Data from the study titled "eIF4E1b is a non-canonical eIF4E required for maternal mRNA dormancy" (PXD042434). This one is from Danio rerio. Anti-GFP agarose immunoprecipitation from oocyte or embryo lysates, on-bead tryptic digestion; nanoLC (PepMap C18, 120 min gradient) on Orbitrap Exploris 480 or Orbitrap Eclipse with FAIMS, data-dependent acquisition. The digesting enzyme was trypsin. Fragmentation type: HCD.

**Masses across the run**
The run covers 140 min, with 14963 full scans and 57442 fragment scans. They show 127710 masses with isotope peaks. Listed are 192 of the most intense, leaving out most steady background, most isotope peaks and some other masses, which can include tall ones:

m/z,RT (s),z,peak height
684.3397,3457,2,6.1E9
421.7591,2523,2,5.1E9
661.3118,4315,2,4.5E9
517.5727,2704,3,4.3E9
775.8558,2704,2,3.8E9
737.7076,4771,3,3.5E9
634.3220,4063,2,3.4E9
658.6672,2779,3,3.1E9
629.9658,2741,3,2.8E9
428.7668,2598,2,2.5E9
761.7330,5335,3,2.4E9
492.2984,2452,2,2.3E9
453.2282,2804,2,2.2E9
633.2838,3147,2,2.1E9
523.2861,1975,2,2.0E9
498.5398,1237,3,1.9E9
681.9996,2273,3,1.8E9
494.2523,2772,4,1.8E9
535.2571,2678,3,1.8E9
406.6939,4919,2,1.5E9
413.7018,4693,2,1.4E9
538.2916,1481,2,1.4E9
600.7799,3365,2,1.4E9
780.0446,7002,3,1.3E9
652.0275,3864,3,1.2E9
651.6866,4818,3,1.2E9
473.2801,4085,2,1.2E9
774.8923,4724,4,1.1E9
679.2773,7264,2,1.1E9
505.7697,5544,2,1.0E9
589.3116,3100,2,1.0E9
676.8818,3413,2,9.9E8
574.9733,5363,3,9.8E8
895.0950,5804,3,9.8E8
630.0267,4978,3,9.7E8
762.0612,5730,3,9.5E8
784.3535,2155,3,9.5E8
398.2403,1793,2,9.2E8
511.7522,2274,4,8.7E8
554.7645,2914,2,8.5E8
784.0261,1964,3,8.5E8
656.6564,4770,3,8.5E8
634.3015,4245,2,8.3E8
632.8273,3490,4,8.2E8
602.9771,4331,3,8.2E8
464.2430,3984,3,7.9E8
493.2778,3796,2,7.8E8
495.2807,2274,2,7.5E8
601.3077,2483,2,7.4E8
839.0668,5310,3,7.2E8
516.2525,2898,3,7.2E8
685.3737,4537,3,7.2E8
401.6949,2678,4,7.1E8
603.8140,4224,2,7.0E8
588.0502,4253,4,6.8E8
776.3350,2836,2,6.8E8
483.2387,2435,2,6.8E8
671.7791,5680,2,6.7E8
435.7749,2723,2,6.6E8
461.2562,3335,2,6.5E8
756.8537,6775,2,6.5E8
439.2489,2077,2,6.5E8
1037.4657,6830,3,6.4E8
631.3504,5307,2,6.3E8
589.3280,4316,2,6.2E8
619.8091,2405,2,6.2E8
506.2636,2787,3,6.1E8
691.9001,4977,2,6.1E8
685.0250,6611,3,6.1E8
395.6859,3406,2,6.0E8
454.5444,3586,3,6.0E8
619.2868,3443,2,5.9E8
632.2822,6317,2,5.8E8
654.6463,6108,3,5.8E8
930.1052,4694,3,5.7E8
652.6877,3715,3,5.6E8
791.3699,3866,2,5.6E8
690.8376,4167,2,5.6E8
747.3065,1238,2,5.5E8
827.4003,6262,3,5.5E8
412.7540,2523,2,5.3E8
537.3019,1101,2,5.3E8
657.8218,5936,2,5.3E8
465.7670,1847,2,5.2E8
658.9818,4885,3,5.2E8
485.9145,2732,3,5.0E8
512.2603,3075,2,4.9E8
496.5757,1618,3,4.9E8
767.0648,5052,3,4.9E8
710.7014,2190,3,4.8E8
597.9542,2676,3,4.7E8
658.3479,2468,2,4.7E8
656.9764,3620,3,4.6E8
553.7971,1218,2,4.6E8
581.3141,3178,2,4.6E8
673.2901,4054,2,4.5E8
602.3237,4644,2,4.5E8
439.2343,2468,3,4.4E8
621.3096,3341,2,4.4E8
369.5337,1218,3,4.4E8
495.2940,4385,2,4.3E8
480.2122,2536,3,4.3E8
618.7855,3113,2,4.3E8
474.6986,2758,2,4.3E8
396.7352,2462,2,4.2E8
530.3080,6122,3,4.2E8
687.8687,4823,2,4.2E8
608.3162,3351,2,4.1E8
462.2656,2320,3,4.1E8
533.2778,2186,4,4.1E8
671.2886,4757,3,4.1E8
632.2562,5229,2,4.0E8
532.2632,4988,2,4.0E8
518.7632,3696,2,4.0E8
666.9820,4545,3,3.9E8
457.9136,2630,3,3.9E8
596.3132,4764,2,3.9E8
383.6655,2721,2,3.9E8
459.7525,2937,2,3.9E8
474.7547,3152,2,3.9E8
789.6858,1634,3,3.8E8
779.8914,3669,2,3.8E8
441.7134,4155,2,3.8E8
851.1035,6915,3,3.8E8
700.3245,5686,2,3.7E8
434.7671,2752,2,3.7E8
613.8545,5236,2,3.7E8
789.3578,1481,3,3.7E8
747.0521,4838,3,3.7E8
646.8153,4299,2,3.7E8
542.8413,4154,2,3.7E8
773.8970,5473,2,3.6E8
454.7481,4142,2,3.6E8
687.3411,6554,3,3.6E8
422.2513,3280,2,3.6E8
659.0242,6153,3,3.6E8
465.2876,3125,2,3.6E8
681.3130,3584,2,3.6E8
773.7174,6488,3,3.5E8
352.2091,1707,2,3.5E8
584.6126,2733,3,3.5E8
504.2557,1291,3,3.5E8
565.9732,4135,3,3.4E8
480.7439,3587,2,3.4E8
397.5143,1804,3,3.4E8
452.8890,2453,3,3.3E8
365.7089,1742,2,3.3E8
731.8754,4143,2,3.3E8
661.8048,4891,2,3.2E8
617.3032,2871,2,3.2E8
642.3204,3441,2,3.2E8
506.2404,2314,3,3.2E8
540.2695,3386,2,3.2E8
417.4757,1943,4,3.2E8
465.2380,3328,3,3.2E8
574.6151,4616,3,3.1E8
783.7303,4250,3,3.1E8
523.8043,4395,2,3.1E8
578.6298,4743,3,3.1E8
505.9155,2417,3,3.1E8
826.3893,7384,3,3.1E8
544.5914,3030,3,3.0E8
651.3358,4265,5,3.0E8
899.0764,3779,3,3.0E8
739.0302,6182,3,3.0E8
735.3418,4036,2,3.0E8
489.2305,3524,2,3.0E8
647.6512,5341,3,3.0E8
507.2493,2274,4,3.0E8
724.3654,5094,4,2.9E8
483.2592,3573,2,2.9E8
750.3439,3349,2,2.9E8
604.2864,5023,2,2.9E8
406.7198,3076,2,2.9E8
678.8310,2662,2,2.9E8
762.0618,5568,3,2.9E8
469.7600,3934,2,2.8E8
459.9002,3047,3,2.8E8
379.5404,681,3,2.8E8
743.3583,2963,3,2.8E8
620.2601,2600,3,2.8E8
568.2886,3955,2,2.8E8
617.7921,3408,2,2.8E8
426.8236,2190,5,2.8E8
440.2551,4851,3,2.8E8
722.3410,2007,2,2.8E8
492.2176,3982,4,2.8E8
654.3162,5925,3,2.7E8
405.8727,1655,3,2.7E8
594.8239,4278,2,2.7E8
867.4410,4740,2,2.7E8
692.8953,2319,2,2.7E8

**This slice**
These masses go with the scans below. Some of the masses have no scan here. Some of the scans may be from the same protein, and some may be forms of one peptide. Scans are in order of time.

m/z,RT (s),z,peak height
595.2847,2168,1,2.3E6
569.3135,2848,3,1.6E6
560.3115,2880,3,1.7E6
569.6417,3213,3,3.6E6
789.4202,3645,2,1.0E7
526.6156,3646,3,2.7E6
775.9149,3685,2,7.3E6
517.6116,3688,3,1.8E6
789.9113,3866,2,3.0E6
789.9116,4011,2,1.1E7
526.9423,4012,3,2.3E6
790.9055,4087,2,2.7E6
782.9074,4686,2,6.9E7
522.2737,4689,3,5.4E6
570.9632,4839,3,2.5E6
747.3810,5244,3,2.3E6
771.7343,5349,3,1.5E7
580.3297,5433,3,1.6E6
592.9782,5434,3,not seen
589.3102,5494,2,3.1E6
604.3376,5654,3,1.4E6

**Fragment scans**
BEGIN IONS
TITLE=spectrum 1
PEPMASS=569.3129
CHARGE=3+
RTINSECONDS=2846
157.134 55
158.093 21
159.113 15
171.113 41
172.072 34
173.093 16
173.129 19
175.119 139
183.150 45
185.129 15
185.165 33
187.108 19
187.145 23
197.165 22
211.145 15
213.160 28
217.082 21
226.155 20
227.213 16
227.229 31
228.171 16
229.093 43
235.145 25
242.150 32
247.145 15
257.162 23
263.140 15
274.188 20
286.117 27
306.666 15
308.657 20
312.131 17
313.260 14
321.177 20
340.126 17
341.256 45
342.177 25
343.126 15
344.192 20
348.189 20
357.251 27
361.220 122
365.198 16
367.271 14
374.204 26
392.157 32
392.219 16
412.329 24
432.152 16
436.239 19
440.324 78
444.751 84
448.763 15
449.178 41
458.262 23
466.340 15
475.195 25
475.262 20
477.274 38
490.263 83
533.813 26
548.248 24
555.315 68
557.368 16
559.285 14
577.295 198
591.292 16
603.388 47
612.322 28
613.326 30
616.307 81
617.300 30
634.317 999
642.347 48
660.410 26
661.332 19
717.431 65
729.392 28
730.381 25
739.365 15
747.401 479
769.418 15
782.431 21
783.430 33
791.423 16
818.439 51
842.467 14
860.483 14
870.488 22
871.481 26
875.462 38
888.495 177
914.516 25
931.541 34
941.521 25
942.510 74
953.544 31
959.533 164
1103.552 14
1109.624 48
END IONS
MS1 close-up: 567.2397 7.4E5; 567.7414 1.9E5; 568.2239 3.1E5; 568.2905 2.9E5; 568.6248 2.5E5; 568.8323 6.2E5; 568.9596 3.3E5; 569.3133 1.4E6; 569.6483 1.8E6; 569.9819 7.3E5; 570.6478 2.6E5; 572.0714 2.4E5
Peptide call: KVIVYGGNGALGSESVR (firm, 99%)
Source protein: Dihydropteridine reductase (qdprb.2, F1REK5)
Explained peaks:
y6	634.317
y7	747.401
y5	577.295
b9	888.495
b10	959.533
y1	175.119
y3	361.220
b9^2	444.751
y4	490.263
y6-H2O	616.307
b4	440.324
b10-NH3	942.510
b7	717.431
internal-AL-CO	157.134
y8	818.439
b5	603.388
b3	341.256
internal-GGN	229.093
internal-LG	171.113
y9	875.462
internal-GN	172.072
a10	931.541
internal-VI-CO	185.165
internal-YGGN	392.157
internal-GAL	242.150
internal-VI	213.160
y7-H2O	729.392
internal-GGNG	286.117
b6	660.410
y7^2	374.204
b10-H2O	941.521
internal-VY-CO	235.145
y7-NH3	730.381
a4	412.329
y2-NH3	257.162
b9-H2O	870.488
y1-NH3	158.093
internal-SE	217.082
y3-NH3	344.192
y2	274.188
y6-H2O^2	308.657
b9-NH3^2	436.239
internal-SV	187.108
y7-H2O^2	365.198
b2	228.171
b2-NH3	211.145
internal-VY	263.140
internal-AL	185.129
internal-SV-CO	159.113
y5-H2O	559.285
y12	1103.552
a3	313.260

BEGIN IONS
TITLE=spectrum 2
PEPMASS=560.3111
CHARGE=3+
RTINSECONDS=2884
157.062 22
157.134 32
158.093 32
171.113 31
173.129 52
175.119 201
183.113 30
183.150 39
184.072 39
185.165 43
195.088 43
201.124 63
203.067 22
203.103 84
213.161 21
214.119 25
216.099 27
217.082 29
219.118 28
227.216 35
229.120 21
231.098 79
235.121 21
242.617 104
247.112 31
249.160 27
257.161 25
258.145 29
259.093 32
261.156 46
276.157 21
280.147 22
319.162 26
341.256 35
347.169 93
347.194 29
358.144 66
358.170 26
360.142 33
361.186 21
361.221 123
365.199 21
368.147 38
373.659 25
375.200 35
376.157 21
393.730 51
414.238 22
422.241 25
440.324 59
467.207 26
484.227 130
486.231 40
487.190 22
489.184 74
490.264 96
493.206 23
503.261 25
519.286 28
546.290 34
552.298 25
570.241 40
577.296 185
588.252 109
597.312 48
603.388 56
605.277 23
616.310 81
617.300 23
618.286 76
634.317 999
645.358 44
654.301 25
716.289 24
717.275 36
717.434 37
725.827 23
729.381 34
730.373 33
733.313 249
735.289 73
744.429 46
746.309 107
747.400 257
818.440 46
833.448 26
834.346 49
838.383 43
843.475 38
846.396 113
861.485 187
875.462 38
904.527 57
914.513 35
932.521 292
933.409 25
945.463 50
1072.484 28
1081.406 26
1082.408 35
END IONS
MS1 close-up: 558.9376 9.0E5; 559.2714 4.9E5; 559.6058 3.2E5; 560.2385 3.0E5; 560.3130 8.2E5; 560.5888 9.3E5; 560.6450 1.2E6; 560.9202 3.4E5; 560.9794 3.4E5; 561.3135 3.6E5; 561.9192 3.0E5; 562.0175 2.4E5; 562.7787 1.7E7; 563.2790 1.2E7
Peptide call: KVIVYGGSGALGSESVR (firm, 99%)
Source protein: a variant or close relative of Dihydropteridine reductase (qdprb.2, F1REK5)
Explained peaks:
y6	634.317
b10	932.521
y7	747.400
y1	175.119
b9	861.485
y5	577.296
y3	361.221
y4	490.264
y6-H2O	616.310
b4	440.324
a10	904.527
b5	603.388
b8-H2O^2	393.730
y10-NH3	945.463
y8	818.440
internal-VI-CO	185.165
b9-H2O	843.475
y9	875.462
b7	717.434
b10-H2O	914.513
b3	341.256
y7-NH3	730.373
y1-NH3	158.093
internal-LG	171.113
internal-LGS	258.145
internal-SE	217.082
internal-SGA	216.099
y2-NH3	257.161
b9-H2O^2	422.241
y5-H2O^2	280.147
y7-H2O^2	365.199
internal-VI	213.161

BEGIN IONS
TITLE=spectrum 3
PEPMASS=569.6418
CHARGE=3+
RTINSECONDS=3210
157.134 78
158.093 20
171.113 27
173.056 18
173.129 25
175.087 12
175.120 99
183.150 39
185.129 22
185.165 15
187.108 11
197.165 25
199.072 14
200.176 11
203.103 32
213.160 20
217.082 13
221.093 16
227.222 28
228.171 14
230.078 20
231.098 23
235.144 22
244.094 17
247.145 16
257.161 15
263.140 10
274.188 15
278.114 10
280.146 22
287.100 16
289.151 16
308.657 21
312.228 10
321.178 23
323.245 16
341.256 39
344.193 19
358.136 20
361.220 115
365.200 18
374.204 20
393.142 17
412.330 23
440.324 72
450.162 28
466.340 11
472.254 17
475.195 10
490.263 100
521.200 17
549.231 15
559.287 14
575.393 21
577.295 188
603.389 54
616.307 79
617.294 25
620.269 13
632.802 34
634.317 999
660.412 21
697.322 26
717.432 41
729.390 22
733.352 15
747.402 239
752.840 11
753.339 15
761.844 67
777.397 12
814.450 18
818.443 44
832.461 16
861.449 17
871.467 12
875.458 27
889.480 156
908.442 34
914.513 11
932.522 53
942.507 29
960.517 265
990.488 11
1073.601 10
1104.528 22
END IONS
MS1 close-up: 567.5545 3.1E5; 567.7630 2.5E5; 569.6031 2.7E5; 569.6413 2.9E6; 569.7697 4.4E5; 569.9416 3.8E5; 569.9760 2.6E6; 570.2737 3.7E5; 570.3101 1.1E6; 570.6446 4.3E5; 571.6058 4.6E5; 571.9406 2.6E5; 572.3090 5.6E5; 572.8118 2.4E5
Against scan 1, this peptide measures about 0.99 Da heavier. Recurring here: scan 1's y3, y4, y5, y6, y7, y7^2, y8 and y9. Moved by the same mass: scan 1's b9 to 889.480, b10 to 960.517, y12 to 1104.528.
Peptide call: KVIVYGGN[Deamidated]GALGSESVR (firm, 99%)
Source protein: Dihydropteridine reductase (qdprb.2, F1REK5)
Explained peaks:
y6	634.317
b10	960.517
y7	747.402
y5	577.295
b9	889.480
y3	361.220
y4	490.263
y1	175.120
y6-H2O	616.307
internal-AL-CO	157.134
b4	440.324
b5	603.389
a10	932.522
y8	818.443
b7	717.432
b3	341.256
b10-H2O	942.507
y9	875.458
internal-LG	171.113
y6-NH3	617.294
a4	412.330
internal-AL	185.129
y5-H2O^2	280.146
y7-H2O	729.390
y12	1104.528
internal-VY-CO	235.144
b6	660.412
a5	575.393
y6-H2O^2	308.657
internal-VI	213.160
y7^2	374.204
y1-NH3	158.093
internal-GGN[Deamidated]	230.078
y3-NH3	344.193
y7-H2O^2	365.200
b8-H2O	814.450
internal-GN[Deamidated]	173.056
y4-H2O	472.254
internal-N[Deamidated]GA	244.094
internal-YGGN[Deamidated]	393.142
b3-H2O	323.245
internal-YG	221.093
b8	832.461
internal-GGN[Deamidated]G	287.100
y5^2	289.151
y2	274.188
internal-VI-CO	185.165
y2-NH3	257.161
internal-SE-H2O	199.072
b2	228.171
y5-H2O	559.287
internal-SE	217.082
b9-H2O	871.467
a2	200.176
internal-SV	187.108
y10	990.488
internal-YGG	278.114
b11	1073.601
internal-VY	263.140
internal-VIV	312.228

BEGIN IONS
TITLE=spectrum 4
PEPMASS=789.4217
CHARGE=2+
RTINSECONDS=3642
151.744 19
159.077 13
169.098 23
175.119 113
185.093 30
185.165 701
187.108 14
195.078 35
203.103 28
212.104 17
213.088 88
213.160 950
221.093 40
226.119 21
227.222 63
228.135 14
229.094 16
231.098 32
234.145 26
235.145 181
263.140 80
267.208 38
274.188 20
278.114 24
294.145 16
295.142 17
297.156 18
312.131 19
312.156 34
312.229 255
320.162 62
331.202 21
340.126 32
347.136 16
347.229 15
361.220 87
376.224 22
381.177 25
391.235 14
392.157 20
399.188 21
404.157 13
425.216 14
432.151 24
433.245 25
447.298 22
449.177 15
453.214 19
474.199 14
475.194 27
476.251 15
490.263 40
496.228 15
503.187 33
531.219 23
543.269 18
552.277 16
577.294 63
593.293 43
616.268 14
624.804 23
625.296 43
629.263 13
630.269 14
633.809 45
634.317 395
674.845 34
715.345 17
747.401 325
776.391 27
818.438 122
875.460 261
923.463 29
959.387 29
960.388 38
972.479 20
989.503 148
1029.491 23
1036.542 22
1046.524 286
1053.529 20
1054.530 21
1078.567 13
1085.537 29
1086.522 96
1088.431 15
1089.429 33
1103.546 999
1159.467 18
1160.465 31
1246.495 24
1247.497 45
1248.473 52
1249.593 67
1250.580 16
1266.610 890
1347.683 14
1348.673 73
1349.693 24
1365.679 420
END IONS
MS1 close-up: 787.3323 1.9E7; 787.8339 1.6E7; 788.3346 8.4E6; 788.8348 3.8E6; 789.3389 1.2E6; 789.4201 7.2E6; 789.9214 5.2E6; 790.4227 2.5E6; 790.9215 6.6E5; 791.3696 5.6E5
Against scan 1, this peptide measures about 128.09 Da lighter. Shared peaks include scan 1's y3, y4, y5, y6, y7, y8, y9 and y12. Moved by the same mass: that scan's b4 to 312.229 (b3 here).
Peptide call: VIVYGGNGALGSESVR (firm, 99%)
Source protein: Dihydropteridine reductase (qdprb.2, F1REK5)
Explained peaks:
y12	1103.546
b2	213.160
y13	1266.610
a2	185.165
y14	1365.679
y6	634.317
y7	747.401
y11	1046.524
y9	875.460
b3	312.229
internal-VY-CO	235.145
y10	989.503
y8	818.438
y1	175.119
y12-NH3	1086.522
y3	361.220
internal-VY	263.140
y13-NH3	1249.593
y5	577.294
internal-VYG	320.162
y13^2	633.809
y13-NH3^2	625.296
internal-YG	221.093
y4	490.263
y12-H2O	1085.537
internal-IVYG	433.245
internal-YGG	278.114
y11-NH3	1029.491
internal-SV-H2O	169.098
y13-H2O^2	624.804
internal-IVY	376.224
y10-NH3	972.479
internal-YGGN	392.157
y2	274.188
y12-H2O^2	543.269
internal-GGN	229.094
y12^2	552.277
internal-SV	187.108

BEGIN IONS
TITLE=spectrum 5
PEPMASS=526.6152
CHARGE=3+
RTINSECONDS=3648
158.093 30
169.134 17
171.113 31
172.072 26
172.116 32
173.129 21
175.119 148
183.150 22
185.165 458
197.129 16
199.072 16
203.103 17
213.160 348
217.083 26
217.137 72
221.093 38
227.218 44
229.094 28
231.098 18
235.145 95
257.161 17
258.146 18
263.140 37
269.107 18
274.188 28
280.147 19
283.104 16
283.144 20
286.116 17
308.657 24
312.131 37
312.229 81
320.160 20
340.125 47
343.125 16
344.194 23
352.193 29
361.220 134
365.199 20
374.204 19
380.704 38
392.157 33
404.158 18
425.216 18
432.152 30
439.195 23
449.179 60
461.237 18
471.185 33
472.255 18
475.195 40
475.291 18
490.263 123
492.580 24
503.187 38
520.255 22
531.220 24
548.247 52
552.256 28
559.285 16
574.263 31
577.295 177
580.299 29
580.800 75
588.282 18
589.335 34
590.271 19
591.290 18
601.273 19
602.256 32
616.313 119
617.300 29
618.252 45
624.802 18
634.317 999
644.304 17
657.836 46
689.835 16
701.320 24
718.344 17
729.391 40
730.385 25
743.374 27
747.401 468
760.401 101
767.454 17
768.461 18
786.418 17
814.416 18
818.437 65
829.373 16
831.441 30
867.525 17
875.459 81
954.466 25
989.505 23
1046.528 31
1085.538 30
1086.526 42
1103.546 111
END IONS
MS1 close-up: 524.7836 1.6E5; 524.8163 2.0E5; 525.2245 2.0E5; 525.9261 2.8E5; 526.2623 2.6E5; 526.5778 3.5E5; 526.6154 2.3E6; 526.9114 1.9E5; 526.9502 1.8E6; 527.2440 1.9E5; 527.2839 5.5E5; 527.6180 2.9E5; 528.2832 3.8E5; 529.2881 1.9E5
Same neutral mass as scan 4, at another charge and at about the same time. The peaks in common include scan 4's y5, y6, y7, y8, y9, y10, y11 and y12.
Peptide call: VIVYGGNGALGSESVR (firm, 99%)
Source protein: Dihydropteridine reductase (qdprb.2, F1REK5)
Explained peaks:
y6	634.317
y7	747.401
a2	185.165
b2	213.160
y5	577.295
y1	175.119
y3	361.220
y4	490.263
y6-H2O	616.313
y12	1103.546
b8	760.401
internal-VY-CO	235.145
b3	312.229
y9	875.459
y8	818.437
y12-NH3	1086.526
y7-H2O	729.391
internal-YG	221.093
internal-VY	263.140
b6	589.335
internal-YGGN	392.157
y11	1046.528
internal-LG	171.113
b9	831.441
y1-NH3	158.093
y12-H2O	1085.538
y2	274.188
internal-GGN	229.094
b8-NH3	743.374
internal-SE	217.083
internal-GN	172.072
y6-H2O^2	308.657
y3-NH3	344.194
y10	989.505
internal-VYG	320.160
y7-H2O^2	365.199
y7^2	374.204
y5-H2O^2	280.147
b9-NH3	814.416
y13-H2O^2	624.802
y4-H2O	472.255
b4	475.291
internal-LGS	258.146
internal-GGNG	286.116
y2-NH3	257.161
y5-H2O	559.285
internal-SE-H2O	199.072

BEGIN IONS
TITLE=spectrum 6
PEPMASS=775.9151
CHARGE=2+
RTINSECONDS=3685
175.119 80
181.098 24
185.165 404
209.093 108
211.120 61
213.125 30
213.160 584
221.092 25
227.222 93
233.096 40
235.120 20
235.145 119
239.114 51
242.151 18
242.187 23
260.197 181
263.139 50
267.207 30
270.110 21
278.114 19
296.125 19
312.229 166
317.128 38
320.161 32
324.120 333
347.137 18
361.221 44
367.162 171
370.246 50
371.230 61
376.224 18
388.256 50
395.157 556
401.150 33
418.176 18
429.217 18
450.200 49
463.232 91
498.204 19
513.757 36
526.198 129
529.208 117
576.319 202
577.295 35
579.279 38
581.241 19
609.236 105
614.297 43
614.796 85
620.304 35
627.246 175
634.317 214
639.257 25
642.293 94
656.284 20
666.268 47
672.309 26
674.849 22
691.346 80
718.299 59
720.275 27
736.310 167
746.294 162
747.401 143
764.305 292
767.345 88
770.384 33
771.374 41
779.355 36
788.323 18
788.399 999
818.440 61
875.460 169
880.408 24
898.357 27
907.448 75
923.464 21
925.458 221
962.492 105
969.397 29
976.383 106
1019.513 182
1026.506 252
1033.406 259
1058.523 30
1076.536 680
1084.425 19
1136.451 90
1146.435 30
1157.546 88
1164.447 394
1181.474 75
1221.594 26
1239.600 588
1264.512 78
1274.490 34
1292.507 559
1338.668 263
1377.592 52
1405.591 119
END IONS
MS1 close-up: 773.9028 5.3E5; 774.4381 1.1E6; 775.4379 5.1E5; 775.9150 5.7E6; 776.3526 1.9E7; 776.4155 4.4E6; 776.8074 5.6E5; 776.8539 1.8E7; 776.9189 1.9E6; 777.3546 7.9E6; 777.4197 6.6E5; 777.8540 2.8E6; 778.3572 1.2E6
Compared with scan 2, this peptide measures about 128.10 Da lighter. Recurring here: that scan's y1, y3, y5, y6, y7, y8 and y9. Shifted by that mass: scan 2's b3 to 213.160 (b2 here), b4 to 312.229 (b3 here).
Peptide call: VIVYGGSGALGSESVR (firm, 99%)
Source protein: a variant or close relative of Dihydropteridine reductase (qdprb.2, F1REK5)
Explained peaks:
y12	1076.536
y13	1239.600
b2	213.160
a2	185.165
y14	1338.668
y6	634.317
y11	1019.513
y9	875.460
b3	312.229
y7	747.401
y10	962.492
y1	175.119
y8	818.440
y3	361.221
y13^2	620.304
y5	577.295
internal-VYG	320.161
y12-H2O	1058.523
y13-H2O	1221.594
internal-YGG	278.114
internal-GAL	242.151
internal-IVY	376.224

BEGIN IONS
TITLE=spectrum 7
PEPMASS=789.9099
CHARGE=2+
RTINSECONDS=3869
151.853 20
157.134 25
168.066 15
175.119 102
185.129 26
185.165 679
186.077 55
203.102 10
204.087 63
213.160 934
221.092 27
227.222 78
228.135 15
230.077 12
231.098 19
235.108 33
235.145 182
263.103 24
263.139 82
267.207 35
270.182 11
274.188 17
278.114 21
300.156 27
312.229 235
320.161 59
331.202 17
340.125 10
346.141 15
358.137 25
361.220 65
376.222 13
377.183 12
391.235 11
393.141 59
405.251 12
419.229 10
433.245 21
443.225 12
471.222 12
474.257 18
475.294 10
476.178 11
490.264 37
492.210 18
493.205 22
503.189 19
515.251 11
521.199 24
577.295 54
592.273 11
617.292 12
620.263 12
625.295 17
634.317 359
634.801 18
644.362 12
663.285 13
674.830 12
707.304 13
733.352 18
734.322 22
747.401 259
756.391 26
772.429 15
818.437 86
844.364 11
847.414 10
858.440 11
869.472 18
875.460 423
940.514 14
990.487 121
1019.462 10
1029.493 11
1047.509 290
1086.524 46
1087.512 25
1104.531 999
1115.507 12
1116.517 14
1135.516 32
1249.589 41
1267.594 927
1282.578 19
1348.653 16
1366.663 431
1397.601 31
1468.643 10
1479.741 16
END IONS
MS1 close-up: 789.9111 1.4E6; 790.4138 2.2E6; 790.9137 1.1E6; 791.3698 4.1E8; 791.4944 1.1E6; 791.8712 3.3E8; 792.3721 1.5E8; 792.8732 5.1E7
Compared with scan 4, the neutral mass is about 0.98 Da heavier. The peaks in common include scan 4's y2, y3, y4, y5, y6, y7, y8 and y9. Moved by the same mass: that scan's y10 to 990.487, y11 to 1047.509, y12 to 1104.531, y13 to 1267.594, y14 to 1366.663.
Peptide call: VIVYGGN[Deamidated]GALGSESVR (firm, 99%)
Source protein: Dihydropteridine reductase (qdprb.2, F1REK5)
Explained peaks:
y12	1104.531
b2	213.160
y13	1267.594
a2	185.165
y14	1366.663
y9	875.460
y6	634.317
y11	1047.509
y7	747.401
b3	312.229
internal-VY-CO	235.145
y10	990.487
y1	175.119
y8	818.437
internal-VY	263.139
y3	361.220
internal-YGGN[Deamidated]	393.141
internal-VYG	320.161
y5	577.295
y12-H2O	1086.524
y13-H2O	1249.589
y4	490.264
internal-YG	221.092
internal-AL	185.129
internal-AL-CO	157.134
y12-NH3	1087.512
internal-YGG	278.114
internal-IVYG	433.245
y2	274.188
y13-H2O^2	625.295
y14-H2O	1348.653
y15	1479.741
internal-IVY	376.222
internal-VYGG	377.183
y6-NH3	617.292
internal-GGN[Deamidated]	230.077
y14-H2O^2	674.830
y11-H2O^2	515.251
y11-H2O	1029.493
y9-NH3	858.440
b4	475.294

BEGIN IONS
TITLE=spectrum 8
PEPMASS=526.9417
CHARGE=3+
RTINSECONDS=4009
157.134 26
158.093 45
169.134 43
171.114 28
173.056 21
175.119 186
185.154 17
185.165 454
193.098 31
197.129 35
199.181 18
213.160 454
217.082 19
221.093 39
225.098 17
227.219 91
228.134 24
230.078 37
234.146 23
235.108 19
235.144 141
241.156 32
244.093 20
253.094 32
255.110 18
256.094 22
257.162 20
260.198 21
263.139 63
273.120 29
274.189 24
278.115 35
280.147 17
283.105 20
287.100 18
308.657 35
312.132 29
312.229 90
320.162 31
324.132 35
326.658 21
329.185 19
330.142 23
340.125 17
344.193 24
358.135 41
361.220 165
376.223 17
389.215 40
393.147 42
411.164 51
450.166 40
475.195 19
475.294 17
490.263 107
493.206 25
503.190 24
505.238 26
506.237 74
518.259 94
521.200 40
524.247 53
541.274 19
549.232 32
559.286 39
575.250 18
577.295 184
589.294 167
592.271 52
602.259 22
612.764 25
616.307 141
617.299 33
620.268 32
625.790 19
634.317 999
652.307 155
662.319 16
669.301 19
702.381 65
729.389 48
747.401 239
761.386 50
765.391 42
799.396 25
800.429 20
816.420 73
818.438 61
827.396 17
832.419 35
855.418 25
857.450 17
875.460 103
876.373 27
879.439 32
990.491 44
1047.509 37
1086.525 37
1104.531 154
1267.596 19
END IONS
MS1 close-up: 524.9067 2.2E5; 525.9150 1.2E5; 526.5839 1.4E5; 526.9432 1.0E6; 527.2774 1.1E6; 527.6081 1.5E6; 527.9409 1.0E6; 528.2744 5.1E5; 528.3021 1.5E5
The same neutral mass as scan 7, in a different charge state, but 2 min later. The peaks in common include scan 7's y6, y7, y8, y9, y10, y11, y12 and y13.
Peptide call: VIVYGGN[Deamidated]GALGSESVR (firm, 99%)
Source protein: Dihydropteridine reductase (qdprb.2, F1REK5)
Explained peaks:
y6	634.317
b2	213.160
a2	185.165
y7	747.401
y1	175.119
y5	577.295
y3	361.220
y12	1104.531
y6-H2O	616.307
internal-VY-CO	235.144
y4	490.263
y9	875.460
b3	312.229
internal-VY	263.139
y8	818.438
b8	761.386
y7-H2O	729.389
y1-NH3	158.093
y10	990.491
y5-H2O	559.286
internal-YG	221.093
y12-H2O	1086.525
internal-GGN[Deamidated]	230.078
y11	1047.509
b9	832.419
internal-YGG	278.115
y6-H2O^2	308.657
internal-VYG	320.162
internal-YG-CO	193.098
internal-LG	171.114
y2	274.189
y3-NH3	344.193
internal-GN[Deamidated]	173.056
internal-N[Deamidated]GA	244.093
y2-NH3	257.162
y8-H2O	800.429
internal-SE	217.082
y13	1267.596
y13-NH3^2	625.790
internal-ALGS	329.185
internal-GGN[Deamidated]G	287.100
b4	475.294
y9-H2O	857.450
y5-H2O^2	280.147
internal-IVY	376.223

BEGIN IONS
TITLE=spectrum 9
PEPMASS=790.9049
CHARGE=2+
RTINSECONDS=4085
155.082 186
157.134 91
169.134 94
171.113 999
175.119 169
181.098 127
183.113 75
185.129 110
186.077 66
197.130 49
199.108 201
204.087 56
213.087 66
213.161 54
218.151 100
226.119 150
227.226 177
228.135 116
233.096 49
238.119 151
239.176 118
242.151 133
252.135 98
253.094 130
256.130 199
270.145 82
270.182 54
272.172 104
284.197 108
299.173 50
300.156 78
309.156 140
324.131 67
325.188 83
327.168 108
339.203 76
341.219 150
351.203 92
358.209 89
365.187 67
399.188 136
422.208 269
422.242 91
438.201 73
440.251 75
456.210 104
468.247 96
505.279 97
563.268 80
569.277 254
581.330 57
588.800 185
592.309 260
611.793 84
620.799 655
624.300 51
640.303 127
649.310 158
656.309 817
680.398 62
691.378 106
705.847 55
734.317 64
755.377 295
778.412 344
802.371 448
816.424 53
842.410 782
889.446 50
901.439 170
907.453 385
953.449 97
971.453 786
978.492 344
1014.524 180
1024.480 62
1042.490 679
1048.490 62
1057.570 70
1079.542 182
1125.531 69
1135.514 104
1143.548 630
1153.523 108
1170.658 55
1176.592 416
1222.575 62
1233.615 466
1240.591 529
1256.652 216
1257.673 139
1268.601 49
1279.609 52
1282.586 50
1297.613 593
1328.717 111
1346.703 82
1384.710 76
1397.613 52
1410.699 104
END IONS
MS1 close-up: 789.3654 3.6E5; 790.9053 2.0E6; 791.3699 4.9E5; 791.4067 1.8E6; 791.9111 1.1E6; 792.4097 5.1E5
Peptide call: VALGPTAESVSFGM[Oxidation]AK (firm, 99%)
Source protein: a variant or close relative of Dihydropteridine reductase (qdprb.2, F1REK5)
Explained peaks:
b2	171.113
y6	656.309
y9	971.453
y8	842.410
y10	1042.490
y12^2	620.799
y11	1143.548
y13	1297.613
y12	1240.591
y13-CH4SO	1233.615
y12-CH4SO	1176.592
y9-CH4SO	907.453
y8-CH4SO	778.412
y10-CH4SO	978.492
y7	755.377
y4	422.208
y6-CH4SO	592.309
y5	569.277
internal-PT	199.108
internal-GPT	256.130
internal-GP	155.082
y12-CH4SO^2	588.800
y11-CH4SO	1079.542
y13^2	649.310
internal-GPT-H2O	238.119
b4	341.219
internal-PTAE	399.188
internal-ALG	242.151
internal-PT-H2O	181.098
y13-H2O^2	640.303
internal-AL	185.129
internal-GPTA	327.168
b3	284.197
y7-CH4SO	691.378
y14	1410.699
y2	218.151
internal-PTA-H2O	252.135
y9-H2O	953.449
y5-CH4SO	505.279
internal-AL-CO	157.134
y4-CH4SO	358.209
y12-H2O^2	611.793
internal-PTA	270.145
y14-CH4SO	1346.703
y11-H2O^2	563.268
internal-ALGP	339.203
y11-H2O	1125.531
y3	365.187
y10-H2O	1024.480
y12-H2O	1222.575
y14^2	705.847
y13-H2O	1279.609

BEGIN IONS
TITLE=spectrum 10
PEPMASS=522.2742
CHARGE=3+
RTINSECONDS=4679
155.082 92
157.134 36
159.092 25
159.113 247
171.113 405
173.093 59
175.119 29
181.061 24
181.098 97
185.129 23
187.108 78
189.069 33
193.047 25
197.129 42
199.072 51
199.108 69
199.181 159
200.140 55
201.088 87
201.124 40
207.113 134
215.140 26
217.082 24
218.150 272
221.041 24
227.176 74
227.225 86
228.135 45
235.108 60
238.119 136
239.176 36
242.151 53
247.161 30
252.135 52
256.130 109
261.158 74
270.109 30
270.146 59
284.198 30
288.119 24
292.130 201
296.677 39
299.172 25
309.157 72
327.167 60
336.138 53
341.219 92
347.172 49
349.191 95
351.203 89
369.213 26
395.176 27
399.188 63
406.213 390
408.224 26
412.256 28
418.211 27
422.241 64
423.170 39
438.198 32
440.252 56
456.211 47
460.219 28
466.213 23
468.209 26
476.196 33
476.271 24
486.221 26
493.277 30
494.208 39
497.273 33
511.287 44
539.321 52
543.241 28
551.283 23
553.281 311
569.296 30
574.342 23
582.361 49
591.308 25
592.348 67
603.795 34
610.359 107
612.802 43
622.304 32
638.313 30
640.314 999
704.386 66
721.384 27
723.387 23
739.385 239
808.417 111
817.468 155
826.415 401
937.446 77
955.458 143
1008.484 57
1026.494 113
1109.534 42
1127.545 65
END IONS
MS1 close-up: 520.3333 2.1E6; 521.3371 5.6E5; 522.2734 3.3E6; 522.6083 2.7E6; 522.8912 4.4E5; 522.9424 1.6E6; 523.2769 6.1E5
Against scan 9, the neutral mass is about 15.99 Da lighter. The peaks in common include that scan's b2, b3, b4 and y2. Moved by the same mass: scan 9's y3 to 349.191, y4 to 406.213, y5 to 553.281, y6 to 640.314, y9 to 955.458.
Peptide call: VALGPTAESVSFGMAK (firm, 99%)
Source protein: a variant or close relative of Dihydropteridine reductase (qdprb.2, F1REK5)
Explained peaks:
y6	640.314
b2	171.113
y4	406.213
y5	553.281
y2	218.150
internal-SV-CO	159.113
internal-SFG	292.130
y9	955.458
internal-GPT-H2O	238.119
internal-SF-CO	207.113
y10	1026.494
b9-H2O	808.417
internal-GPT	256.130
b7	610.359
internal-PT-H2O	181.098
y3	349.191
b4	341.219
internal-GP	155.082
internal-AE	201.088
internal-SV	187.108
y9-H2O	937.446
internal-PT	199.108
b7-H2O	592.348
y11	1127.545
internal-PTAE	399.188
internal-GPTA	327.167
internal-SF	235.108
internal-PTA	270.146
internal-TA	173.093
y10-H2O	1008.484
y2-H2O	200.140
internal-ALG	242.151
internal-FGM	336.138
internal-PTA-H2O	252.135
b6	539.321
internal-ES-H2O	199.072
a7	582.361
y12^2	612.802
y11-H2O	1109.534
y2-NH3	201.124
internal-SFGM	423.170
internal-AL-CO	157.134
y12-H2O^2	603.795
internal-GM	189.069
y6-H2O	622.304
internal-AES-H2O	270.109
b3	284.198
b8-H2O	721.384
internal-LGPT	369.213
internal-PTAES	486.221
internal-AES	288.119
internal-ES	217.082
internal-AL	185.129

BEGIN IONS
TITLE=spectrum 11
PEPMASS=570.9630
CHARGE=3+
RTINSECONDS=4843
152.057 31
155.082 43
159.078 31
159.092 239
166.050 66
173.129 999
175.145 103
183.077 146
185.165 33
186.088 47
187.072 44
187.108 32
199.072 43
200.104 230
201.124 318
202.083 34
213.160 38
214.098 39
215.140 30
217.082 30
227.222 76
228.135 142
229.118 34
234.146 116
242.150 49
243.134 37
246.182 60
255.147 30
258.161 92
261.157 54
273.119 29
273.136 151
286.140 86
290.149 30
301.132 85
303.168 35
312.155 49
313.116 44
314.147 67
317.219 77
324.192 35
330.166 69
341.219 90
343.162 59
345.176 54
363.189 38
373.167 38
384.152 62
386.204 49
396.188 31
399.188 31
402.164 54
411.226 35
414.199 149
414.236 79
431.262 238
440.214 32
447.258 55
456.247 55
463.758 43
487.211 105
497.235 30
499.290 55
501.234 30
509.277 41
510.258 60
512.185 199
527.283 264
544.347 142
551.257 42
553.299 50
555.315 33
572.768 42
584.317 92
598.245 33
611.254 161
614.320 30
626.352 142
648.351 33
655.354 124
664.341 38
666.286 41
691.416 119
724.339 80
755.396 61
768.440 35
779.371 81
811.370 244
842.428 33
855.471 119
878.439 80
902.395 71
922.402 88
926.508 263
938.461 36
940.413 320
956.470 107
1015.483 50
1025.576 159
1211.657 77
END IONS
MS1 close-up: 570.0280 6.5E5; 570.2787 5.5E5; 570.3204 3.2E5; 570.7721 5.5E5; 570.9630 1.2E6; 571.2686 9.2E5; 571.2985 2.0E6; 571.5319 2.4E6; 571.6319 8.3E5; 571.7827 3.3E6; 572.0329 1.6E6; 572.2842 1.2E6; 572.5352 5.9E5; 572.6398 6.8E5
Peptide call: AQNWWVASIAHSVNK (firm, 99%)
Source protein: a variant or close relative of Dihydropteridine reductase (qdprb.2, F1REK5)
Explained peaks:
y9	926.508
imm W	159.092
b2	200.104
y10	1025.576
b2-NH3	183.077
y6	655.354
y8	855.471
y5	584.317
y11	1211.657
b3	314.147
y4	447.258
y2	261.157
y9^2	463.758
y7	768.440

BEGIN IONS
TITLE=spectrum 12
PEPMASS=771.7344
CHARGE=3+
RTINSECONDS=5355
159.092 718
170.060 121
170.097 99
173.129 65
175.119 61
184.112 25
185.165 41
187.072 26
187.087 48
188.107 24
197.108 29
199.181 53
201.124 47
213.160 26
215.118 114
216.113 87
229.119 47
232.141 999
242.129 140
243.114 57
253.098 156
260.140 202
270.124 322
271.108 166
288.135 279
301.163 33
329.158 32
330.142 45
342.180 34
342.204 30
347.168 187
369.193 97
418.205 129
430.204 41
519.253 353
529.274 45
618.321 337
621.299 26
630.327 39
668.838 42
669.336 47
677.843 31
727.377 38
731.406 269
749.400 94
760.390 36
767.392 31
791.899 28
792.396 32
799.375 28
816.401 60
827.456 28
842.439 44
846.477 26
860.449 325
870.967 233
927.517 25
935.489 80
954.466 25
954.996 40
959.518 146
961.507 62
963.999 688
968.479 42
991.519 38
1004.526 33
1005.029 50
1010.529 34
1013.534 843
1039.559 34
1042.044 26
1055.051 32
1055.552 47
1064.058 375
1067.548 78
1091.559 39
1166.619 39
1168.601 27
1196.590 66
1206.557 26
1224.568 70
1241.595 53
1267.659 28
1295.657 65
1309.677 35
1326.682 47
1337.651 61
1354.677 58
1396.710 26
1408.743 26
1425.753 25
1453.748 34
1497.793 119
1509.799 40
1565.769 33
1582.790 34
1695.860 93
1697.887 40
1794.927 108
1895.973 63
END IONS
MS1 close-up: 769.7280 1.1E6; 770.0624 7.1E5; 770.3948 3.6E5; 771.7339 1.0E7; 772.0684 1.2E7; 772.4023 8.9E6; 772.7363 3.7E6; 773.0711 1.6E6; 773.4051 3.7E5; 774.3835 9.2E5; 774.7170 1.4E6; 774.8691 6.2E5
Peptide call: WTVGESRPPSGSLVELVTAN[Deamidated]GR (firm, 99%)
Source protein: a variant or close relative of Dihydropteridine reductase (qdprb.2, F1REK5)
Explained peaks:
y2	232.141
y20^2	1013.534
imm W	159.092
y19^2	963.999
y21^2	1064.058
y5	519.253
y6	618.321
y8	860.449
b2-H2O	270.124
b2	288.135
y7	731.406
y17^2	870.967
a2	260.140
y3	347.168
y9	959.518
y4	418.205
y15	1497.793
b17	1794.927
b3-H2O	369.193
y15^2	749.400
b16	1695.860
y18^2	935.489
b12-NH3	1224.568
internal-TV-CO	173.129
b18	1895.973
b13-NH3	1337.651
y1	175.119
b7	816.401
b13	1354.677
b12	1241.595
y20-NH3^2	1005.029
internal-TV	201.124
y21-H2O^2 M+1	1055.552
a13	1326.682
internal-VE	229.119
b13-NH3^2	669.336
y3-NH3	330.142
y8-H2O	842.439
b13-H2O^2	668.838
internal-GESR	430.204
internal-LV-CO	185.165
y19-H2O^2	954.996
b14^2	727.377
b14	1453.748
b15	1582.790
y20-H2O^2	1004.526
b15-NH3	1565.769
y21-H2O^2	1055.051
b15^2 M+1	792.396
y3-H2O	329.158
b13^2	677.843
internal-LVE	342.204
b15^2	791.899
y16^2	827.456
b7-NH3	799.375
b12^2	621.299
internal-GE	187.072
internal-LV	213.160
a14	1425.753

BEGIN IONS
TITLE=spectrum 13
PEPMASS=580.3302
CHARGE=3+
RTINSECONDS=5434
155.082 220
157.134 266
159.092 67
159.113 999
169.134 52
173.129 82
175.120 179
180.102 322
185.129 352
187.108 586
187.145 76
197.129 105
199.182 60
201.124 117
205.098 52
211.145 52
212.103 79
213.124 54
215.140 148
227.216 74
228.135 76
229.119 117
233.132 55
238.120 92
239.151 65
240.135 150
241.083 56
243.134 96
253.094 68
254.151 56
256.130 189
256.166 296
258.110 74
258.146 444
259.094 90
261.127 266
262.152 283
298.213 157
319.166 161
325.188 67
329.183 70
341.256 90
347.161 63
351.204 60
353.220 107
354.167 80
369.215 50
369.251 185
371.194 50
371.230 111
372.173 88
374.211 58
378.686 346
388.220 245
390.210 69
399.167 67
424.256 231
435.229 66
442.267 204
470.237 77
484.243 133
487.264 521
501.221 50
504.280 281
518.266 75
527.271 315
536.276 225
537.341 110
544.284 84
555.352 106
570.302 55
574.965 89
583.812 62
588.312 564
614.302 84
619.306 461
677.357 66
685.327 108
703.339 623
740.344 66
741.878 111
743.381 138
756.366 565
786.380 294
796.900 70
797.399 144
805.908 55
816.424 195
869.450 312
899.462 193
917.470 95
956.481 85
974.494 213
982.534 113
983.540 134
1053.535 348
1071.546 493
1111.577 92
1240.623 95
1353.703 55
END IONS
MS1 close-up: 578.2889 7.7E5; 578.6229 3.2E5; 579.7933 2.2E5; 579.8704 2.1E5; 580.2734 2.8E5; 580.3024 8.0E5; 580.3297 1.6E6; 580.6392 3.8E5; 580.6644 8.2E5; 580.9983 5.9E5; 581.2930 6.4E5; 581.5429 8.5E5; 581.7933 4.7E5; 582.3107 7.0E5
Peptide call: SVALAILPGTLDTPTNR (firm, 99%)
Source protein: a variant or close relative of Dihydropteridine reductase (qdprb.2, F1REK5)
Explained peaks:
a2	159.113
y6	703.339
b2	187.108
y5	588.312
y4	487.264
y10	1071.546
b3	258.146
internal-AL	185.129
y10-H2O	1053.535
y10-H2O^2	527.271
internal-ALA	256.166
internal-AL-CO	157.134
b5-H2O	424.256
y10^2	536.276
internal-PG	155.082
y9	974.494
b5	442.267
y7	816.424
y8-H2O	899.462
internal-PGT	256.130
internal-ALAI	369.251
y1	175.120
internal-LAI	298.213
b3-H2O	240.135
internal-TL	215.140
internal-PGTLD	484.243
internal-LD	229.119
internal-LD-CO	201.124
b4	371.230
b6-H2O	537.341
y6-H2O	685.327
b4-H2O	353.220
b6	555.352
internal-TL-H2O	197.129
y8	917.470
internal-PGT-H2O	238.120
y9-H2O	956.481
y4-NH3	470.237
internal-TL-CO	187.145
y3	390.210
y11-H2O^2	583.812
y5-H2O	570.302
internal-LP	211.145
internal-LPGT	369.215
Probably mixed in: KQELEEILHDLESR, charge 3, m/z 580.31; its peaks: y2 262.152, y4 504.280, y5 619.306, y6 756.366, y7 869.450, y8 982.534, b8 983.540, y9 1111.577, y10 1240.623, y11 1353.703

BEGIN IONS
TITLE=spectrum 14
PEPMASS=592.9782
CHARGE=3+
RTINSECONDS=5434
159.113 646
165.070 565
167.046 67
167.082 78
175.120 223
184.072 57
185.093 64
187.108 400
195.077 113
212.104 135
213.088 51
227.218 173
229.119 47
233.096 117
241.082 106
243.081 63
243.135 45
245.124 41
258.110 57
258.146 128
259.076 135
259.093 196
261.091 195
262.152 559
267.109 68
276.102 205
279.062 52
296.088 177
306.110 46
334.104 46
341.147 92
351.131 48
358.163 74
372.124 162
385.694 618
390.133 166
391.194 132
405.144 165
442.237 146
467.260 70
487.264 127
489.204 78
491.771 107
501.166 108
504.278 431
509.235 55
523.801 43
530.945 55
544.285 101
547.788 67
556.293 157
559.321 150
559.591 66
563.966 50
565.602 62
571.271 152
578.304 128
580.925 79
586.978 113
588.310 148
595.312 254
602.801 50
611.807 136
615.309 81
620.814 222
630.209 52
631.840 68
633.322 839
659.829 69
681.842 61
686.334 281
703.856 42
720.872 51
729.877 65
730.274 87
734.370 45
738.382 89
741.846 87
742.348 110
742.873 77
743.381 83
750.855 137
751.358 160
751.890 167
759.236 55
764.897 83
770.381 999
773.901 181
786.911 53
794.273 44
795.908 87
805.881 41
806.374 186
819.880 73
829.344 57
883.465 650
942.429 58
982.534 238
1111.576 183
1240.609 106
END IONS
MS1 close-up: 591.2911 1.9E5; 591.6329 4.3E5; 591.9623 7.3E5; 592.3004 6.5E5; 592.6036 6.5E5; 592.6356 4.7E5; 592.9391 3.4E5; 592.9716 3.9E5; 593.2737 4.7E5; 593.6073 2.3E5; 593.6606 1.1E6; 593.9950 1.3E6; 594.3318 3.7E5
Peptide call: SVALAILPGTLDTPTNR + a calcium ion in place of two protons (+37.947 Da) (site open) (speculative, 30%)
Source protein: a variant or close relative of Dihydropteridine reductase (qdprb.2, F1REK5), if the peptide is right
Explained peaks:
a2	159.113
b2	187.108
y1	175.120
y14-NH3^2	751.890
y5	588.310
b3	258.146
y4	487.264
p-H2O^3	586.978
y15^2	795.908
y15^3	530.945
y15-H2O^2	786.911
y16^3	563.966
y13^2	703.856

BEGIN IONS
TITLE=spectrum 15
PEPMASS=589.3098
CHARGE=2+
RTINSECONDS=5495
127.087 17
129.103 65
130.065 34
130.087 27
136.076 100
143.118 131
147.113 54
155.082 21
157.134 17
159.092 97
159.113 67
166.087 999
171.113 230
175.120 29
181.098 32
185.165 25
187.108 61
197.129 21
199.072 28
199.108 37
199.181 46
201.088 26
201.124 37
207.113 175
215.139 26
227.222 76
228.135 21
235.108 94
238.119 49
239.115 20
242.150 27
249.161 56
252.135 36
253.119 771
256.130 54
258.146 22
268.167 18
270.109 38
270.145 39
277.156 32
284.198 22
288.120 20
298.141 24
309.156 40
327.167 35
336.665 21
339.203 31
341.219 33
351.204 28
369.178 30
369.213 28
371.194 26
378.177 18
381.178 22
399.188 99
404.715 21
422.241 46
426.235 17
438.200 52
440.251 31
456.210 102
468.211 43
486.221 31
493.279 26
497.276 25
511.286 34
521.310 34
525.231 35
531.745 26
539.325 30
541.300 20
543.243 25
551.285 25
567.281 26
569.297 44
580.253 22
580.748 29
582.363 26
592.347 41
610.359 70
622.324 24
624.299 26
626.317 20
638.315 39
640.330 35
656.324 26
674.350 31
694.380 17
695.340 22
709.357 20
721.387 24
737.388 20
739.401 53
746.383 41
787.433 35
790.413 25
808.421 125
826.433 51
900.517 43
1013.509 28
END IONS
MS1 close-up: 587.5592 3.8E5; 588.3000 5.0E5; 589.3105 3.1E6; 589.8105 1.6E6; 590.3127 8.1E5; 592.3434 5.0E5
Against scan 10, this peptide measures about 387.20 Da lighter. Recurring here: that scan's b2, b3, b4, b6 and b7. Shifted by that mass: scan 10's y5 to 166.087 (y1 here), y6 to 253.119 (y2 here).
Peptide call: VALGPTAESVSF (firm, 99%)
Source protein: a variant or close relative of Dihydropteridine reductase (qdprb.2, F1REK5)
Explained peaks:
y1	166.087
y2	253.119
b2	171.113
a2	143.118
b9-H2O	808.421
internal-PTAE	399.188
y2-H2O	235.108
b7	610.359
internal-SV-CO	159.113
internal-SV	187.108
internal-GPT	256.130
b8	739.401
b9	826.433
internal-GPT-H2O	238.119
b7-H2O	592.347
internal-PTA	270.145
internal-AES-H2O	270.109
internal-PT	199.108
internal-PTA-H2O	252.135
internal-GPTA	327.167
b6-H2O	521.310
b4	341.219
internal-PT-H2O	181.098
internal-ALGP	339.203
internal-PTAES	486.221
b6	539.325
internal-LGPT	369.213
internal-ALG	242.150
a7	582.363
internal-AE	201.088
b8-H2O	721.387
b3	284.198
internal-GP	155.082
internal-AES	288.120
internal-LGP	268.167
internal-GP-CO	127.087

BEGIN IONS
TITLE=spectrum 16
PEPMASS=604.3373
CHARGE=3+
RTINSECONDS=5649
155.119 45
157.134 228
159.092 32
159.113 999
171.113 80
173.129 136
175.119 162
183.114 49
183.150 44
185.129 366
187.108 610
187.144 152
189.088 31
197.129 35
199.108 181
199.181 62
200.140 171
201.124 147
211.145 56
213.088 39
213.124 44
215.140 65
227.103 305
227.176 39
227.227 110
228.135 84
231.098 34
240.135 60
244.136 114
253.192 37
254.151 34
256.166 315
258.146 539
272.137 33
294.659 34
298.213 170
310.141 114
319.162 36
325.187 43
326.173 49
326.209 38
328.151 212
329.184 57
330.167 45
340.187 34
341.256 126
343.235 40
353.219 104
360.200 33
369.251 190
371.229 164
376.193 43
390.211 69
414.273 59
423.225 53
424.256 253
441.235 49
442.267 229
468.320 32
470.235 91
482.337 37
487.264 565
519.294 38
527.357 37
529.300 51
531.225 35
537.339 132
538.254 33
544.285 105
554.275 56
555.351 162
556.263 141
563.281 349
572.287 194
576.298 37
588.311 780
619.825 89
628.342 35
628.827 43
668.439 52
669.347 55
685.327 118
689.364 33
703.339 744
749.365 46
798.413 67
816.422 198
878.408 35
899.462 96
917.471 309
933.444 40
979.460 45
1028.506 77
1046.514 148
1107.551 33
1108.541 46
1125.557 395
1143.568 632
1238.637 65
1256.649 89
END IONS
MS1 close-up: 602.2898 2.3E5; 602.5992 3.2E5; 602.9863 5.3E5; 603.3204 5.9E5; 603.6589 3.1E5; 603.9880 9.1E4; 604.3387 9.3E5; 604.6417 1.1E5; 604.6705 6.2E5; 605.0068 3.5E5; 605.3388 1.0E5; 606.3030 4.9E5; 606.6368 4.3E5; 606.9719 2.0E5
Peptide call: SVALAILPETLDTPTNR (firm, 99%)
Source protein: a variant or close relative of Dihydropteridine reductase (qdprb.2, F1REK5)
Explained peaks:
a2	159.113
y5	588.311
y6	703.339
y10	1143.568
b2	187.108
y4	487.264
b3	258.146
y10-H2O	1125.557
internal-AL	185.129
y10-H2O^2	563.281
internal-ALA	256.166
y8	917.471
internal-PE	227.103
b5-H2O	424.256
b5	442.267
internal-AL-CO	157.134
internal-PET	328.151
y7	816.422
y10^2	572.287
internal-ALAI	369.251
internal-TP	199.108
internal-LAI	298.213
b4	371.229
b6	555.351
y1	175.119
internal-TL-CO	187.144
y9	1046.514
internal-PETLD	556.263
b6-H2O	537.339
y6-H2O	685.327
y4^2	244.136
internal-PET-H2O	310.141
b4-H2O	353.219
y8-H2O	899.462
y4-NH3	470.235
y11-H2O^2	619.825
y11	1256.649
internal-VA	171.113
y9-H2O	1028.506
y3	390.211
y7-H2O	798.413
internal-TL	215.140
y11-H2O	1238.637
internal-IL-CO	199.181
b3-H2O	240.135
a5	414.273
internal-LP	211.145
b7	668.439
internal-LPET	441.235
internal-TLD	330.167
internal-LP-CO	183.150
y11^2	628.827
a4	343.235
internal-ET-H2O	213.088
internal-IL	227.176
a6	527.357
internal-TL-H2O	197.129
y5^2	294.659
internal-LPE	340.187
internal-ET	231.098
y2-NH3	272.137

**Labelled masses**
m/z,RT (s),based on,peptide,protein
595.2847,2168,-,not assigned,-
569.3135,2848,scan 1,KVIVYGGNGALGSESVR,qdprb.2
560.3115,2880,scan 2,KVIVYGGSGALGSESVR,a variant or close relative of qdprb.2
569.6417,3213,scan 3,KVIVYGGN[Deamidated]GALGSESVR,qdprb.2
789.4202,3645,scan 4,VIVYGGNGALGSESVR,qdprb.2
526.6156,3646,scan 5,VIVYGGNGALGSESVR,qdprb.2
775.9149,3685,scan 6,VIVYGGSGALGSESVR,a variant or close relative of qdprb.2
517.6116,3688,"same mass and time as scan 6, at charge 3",VIVYGGSGALGSESVR,a variant or close relative of qdprb.2
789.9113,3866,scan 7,VIVYGGN[Deamidated]GALGSESVR,qdprb.2
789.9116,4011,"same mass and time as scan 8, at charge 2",VIVYGGN[Deamidated]GALGSESVR,qdprb.2
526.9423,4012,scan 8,VIVYGGN[Deamidated]GALGSESVR,qdprb.2
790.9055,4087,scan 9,VALGPTAESVSFGM[Oxidation]AK,a variant or close relative of qdprb.2
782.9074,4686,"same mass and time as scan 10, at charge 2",VALGPTAESVSFGMAK,a variant or close relative of qdprb.2
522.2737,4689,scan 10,VALGPTAESVSFGMAK,a variant or close relative of qdprb.2
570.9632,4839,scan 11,AQNWWVASIAHSVNK,a variant or close relative of qdprb.2
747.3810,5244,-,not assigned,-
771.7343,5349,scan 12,WTVGESRPPSGSLVELVTAN[Deamidated]GR,a variant or close relative of qdprb.2
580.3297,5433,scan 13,SVALAILPGTLDTPTNR,a variant or close relative of qdprb.2
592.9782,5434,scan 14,"SVALAILPGTLDTPTNR, carrying a calcium ion in place of two protons (+37.947 Da) at an undetermined site (only a guess)","a variant or close relative of qdprb.2, if the peptide is right"
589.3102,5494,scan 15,VALGPTAESVSF,a variant or close relative of qdprb.2
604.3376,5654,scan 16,SVALAILPETLDTPTNR,a variant or close relative of qdprb.2

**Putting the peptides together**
- Scans 1, 2, 3, 4, 5, 6, 7, 8, 9, 10, 11, 12, 13, 15 and 16: 10 peptides of Dihydropteridine reductase (qdprb.2, F1REK5) or of its close relatives. Scan 14 may belong here too.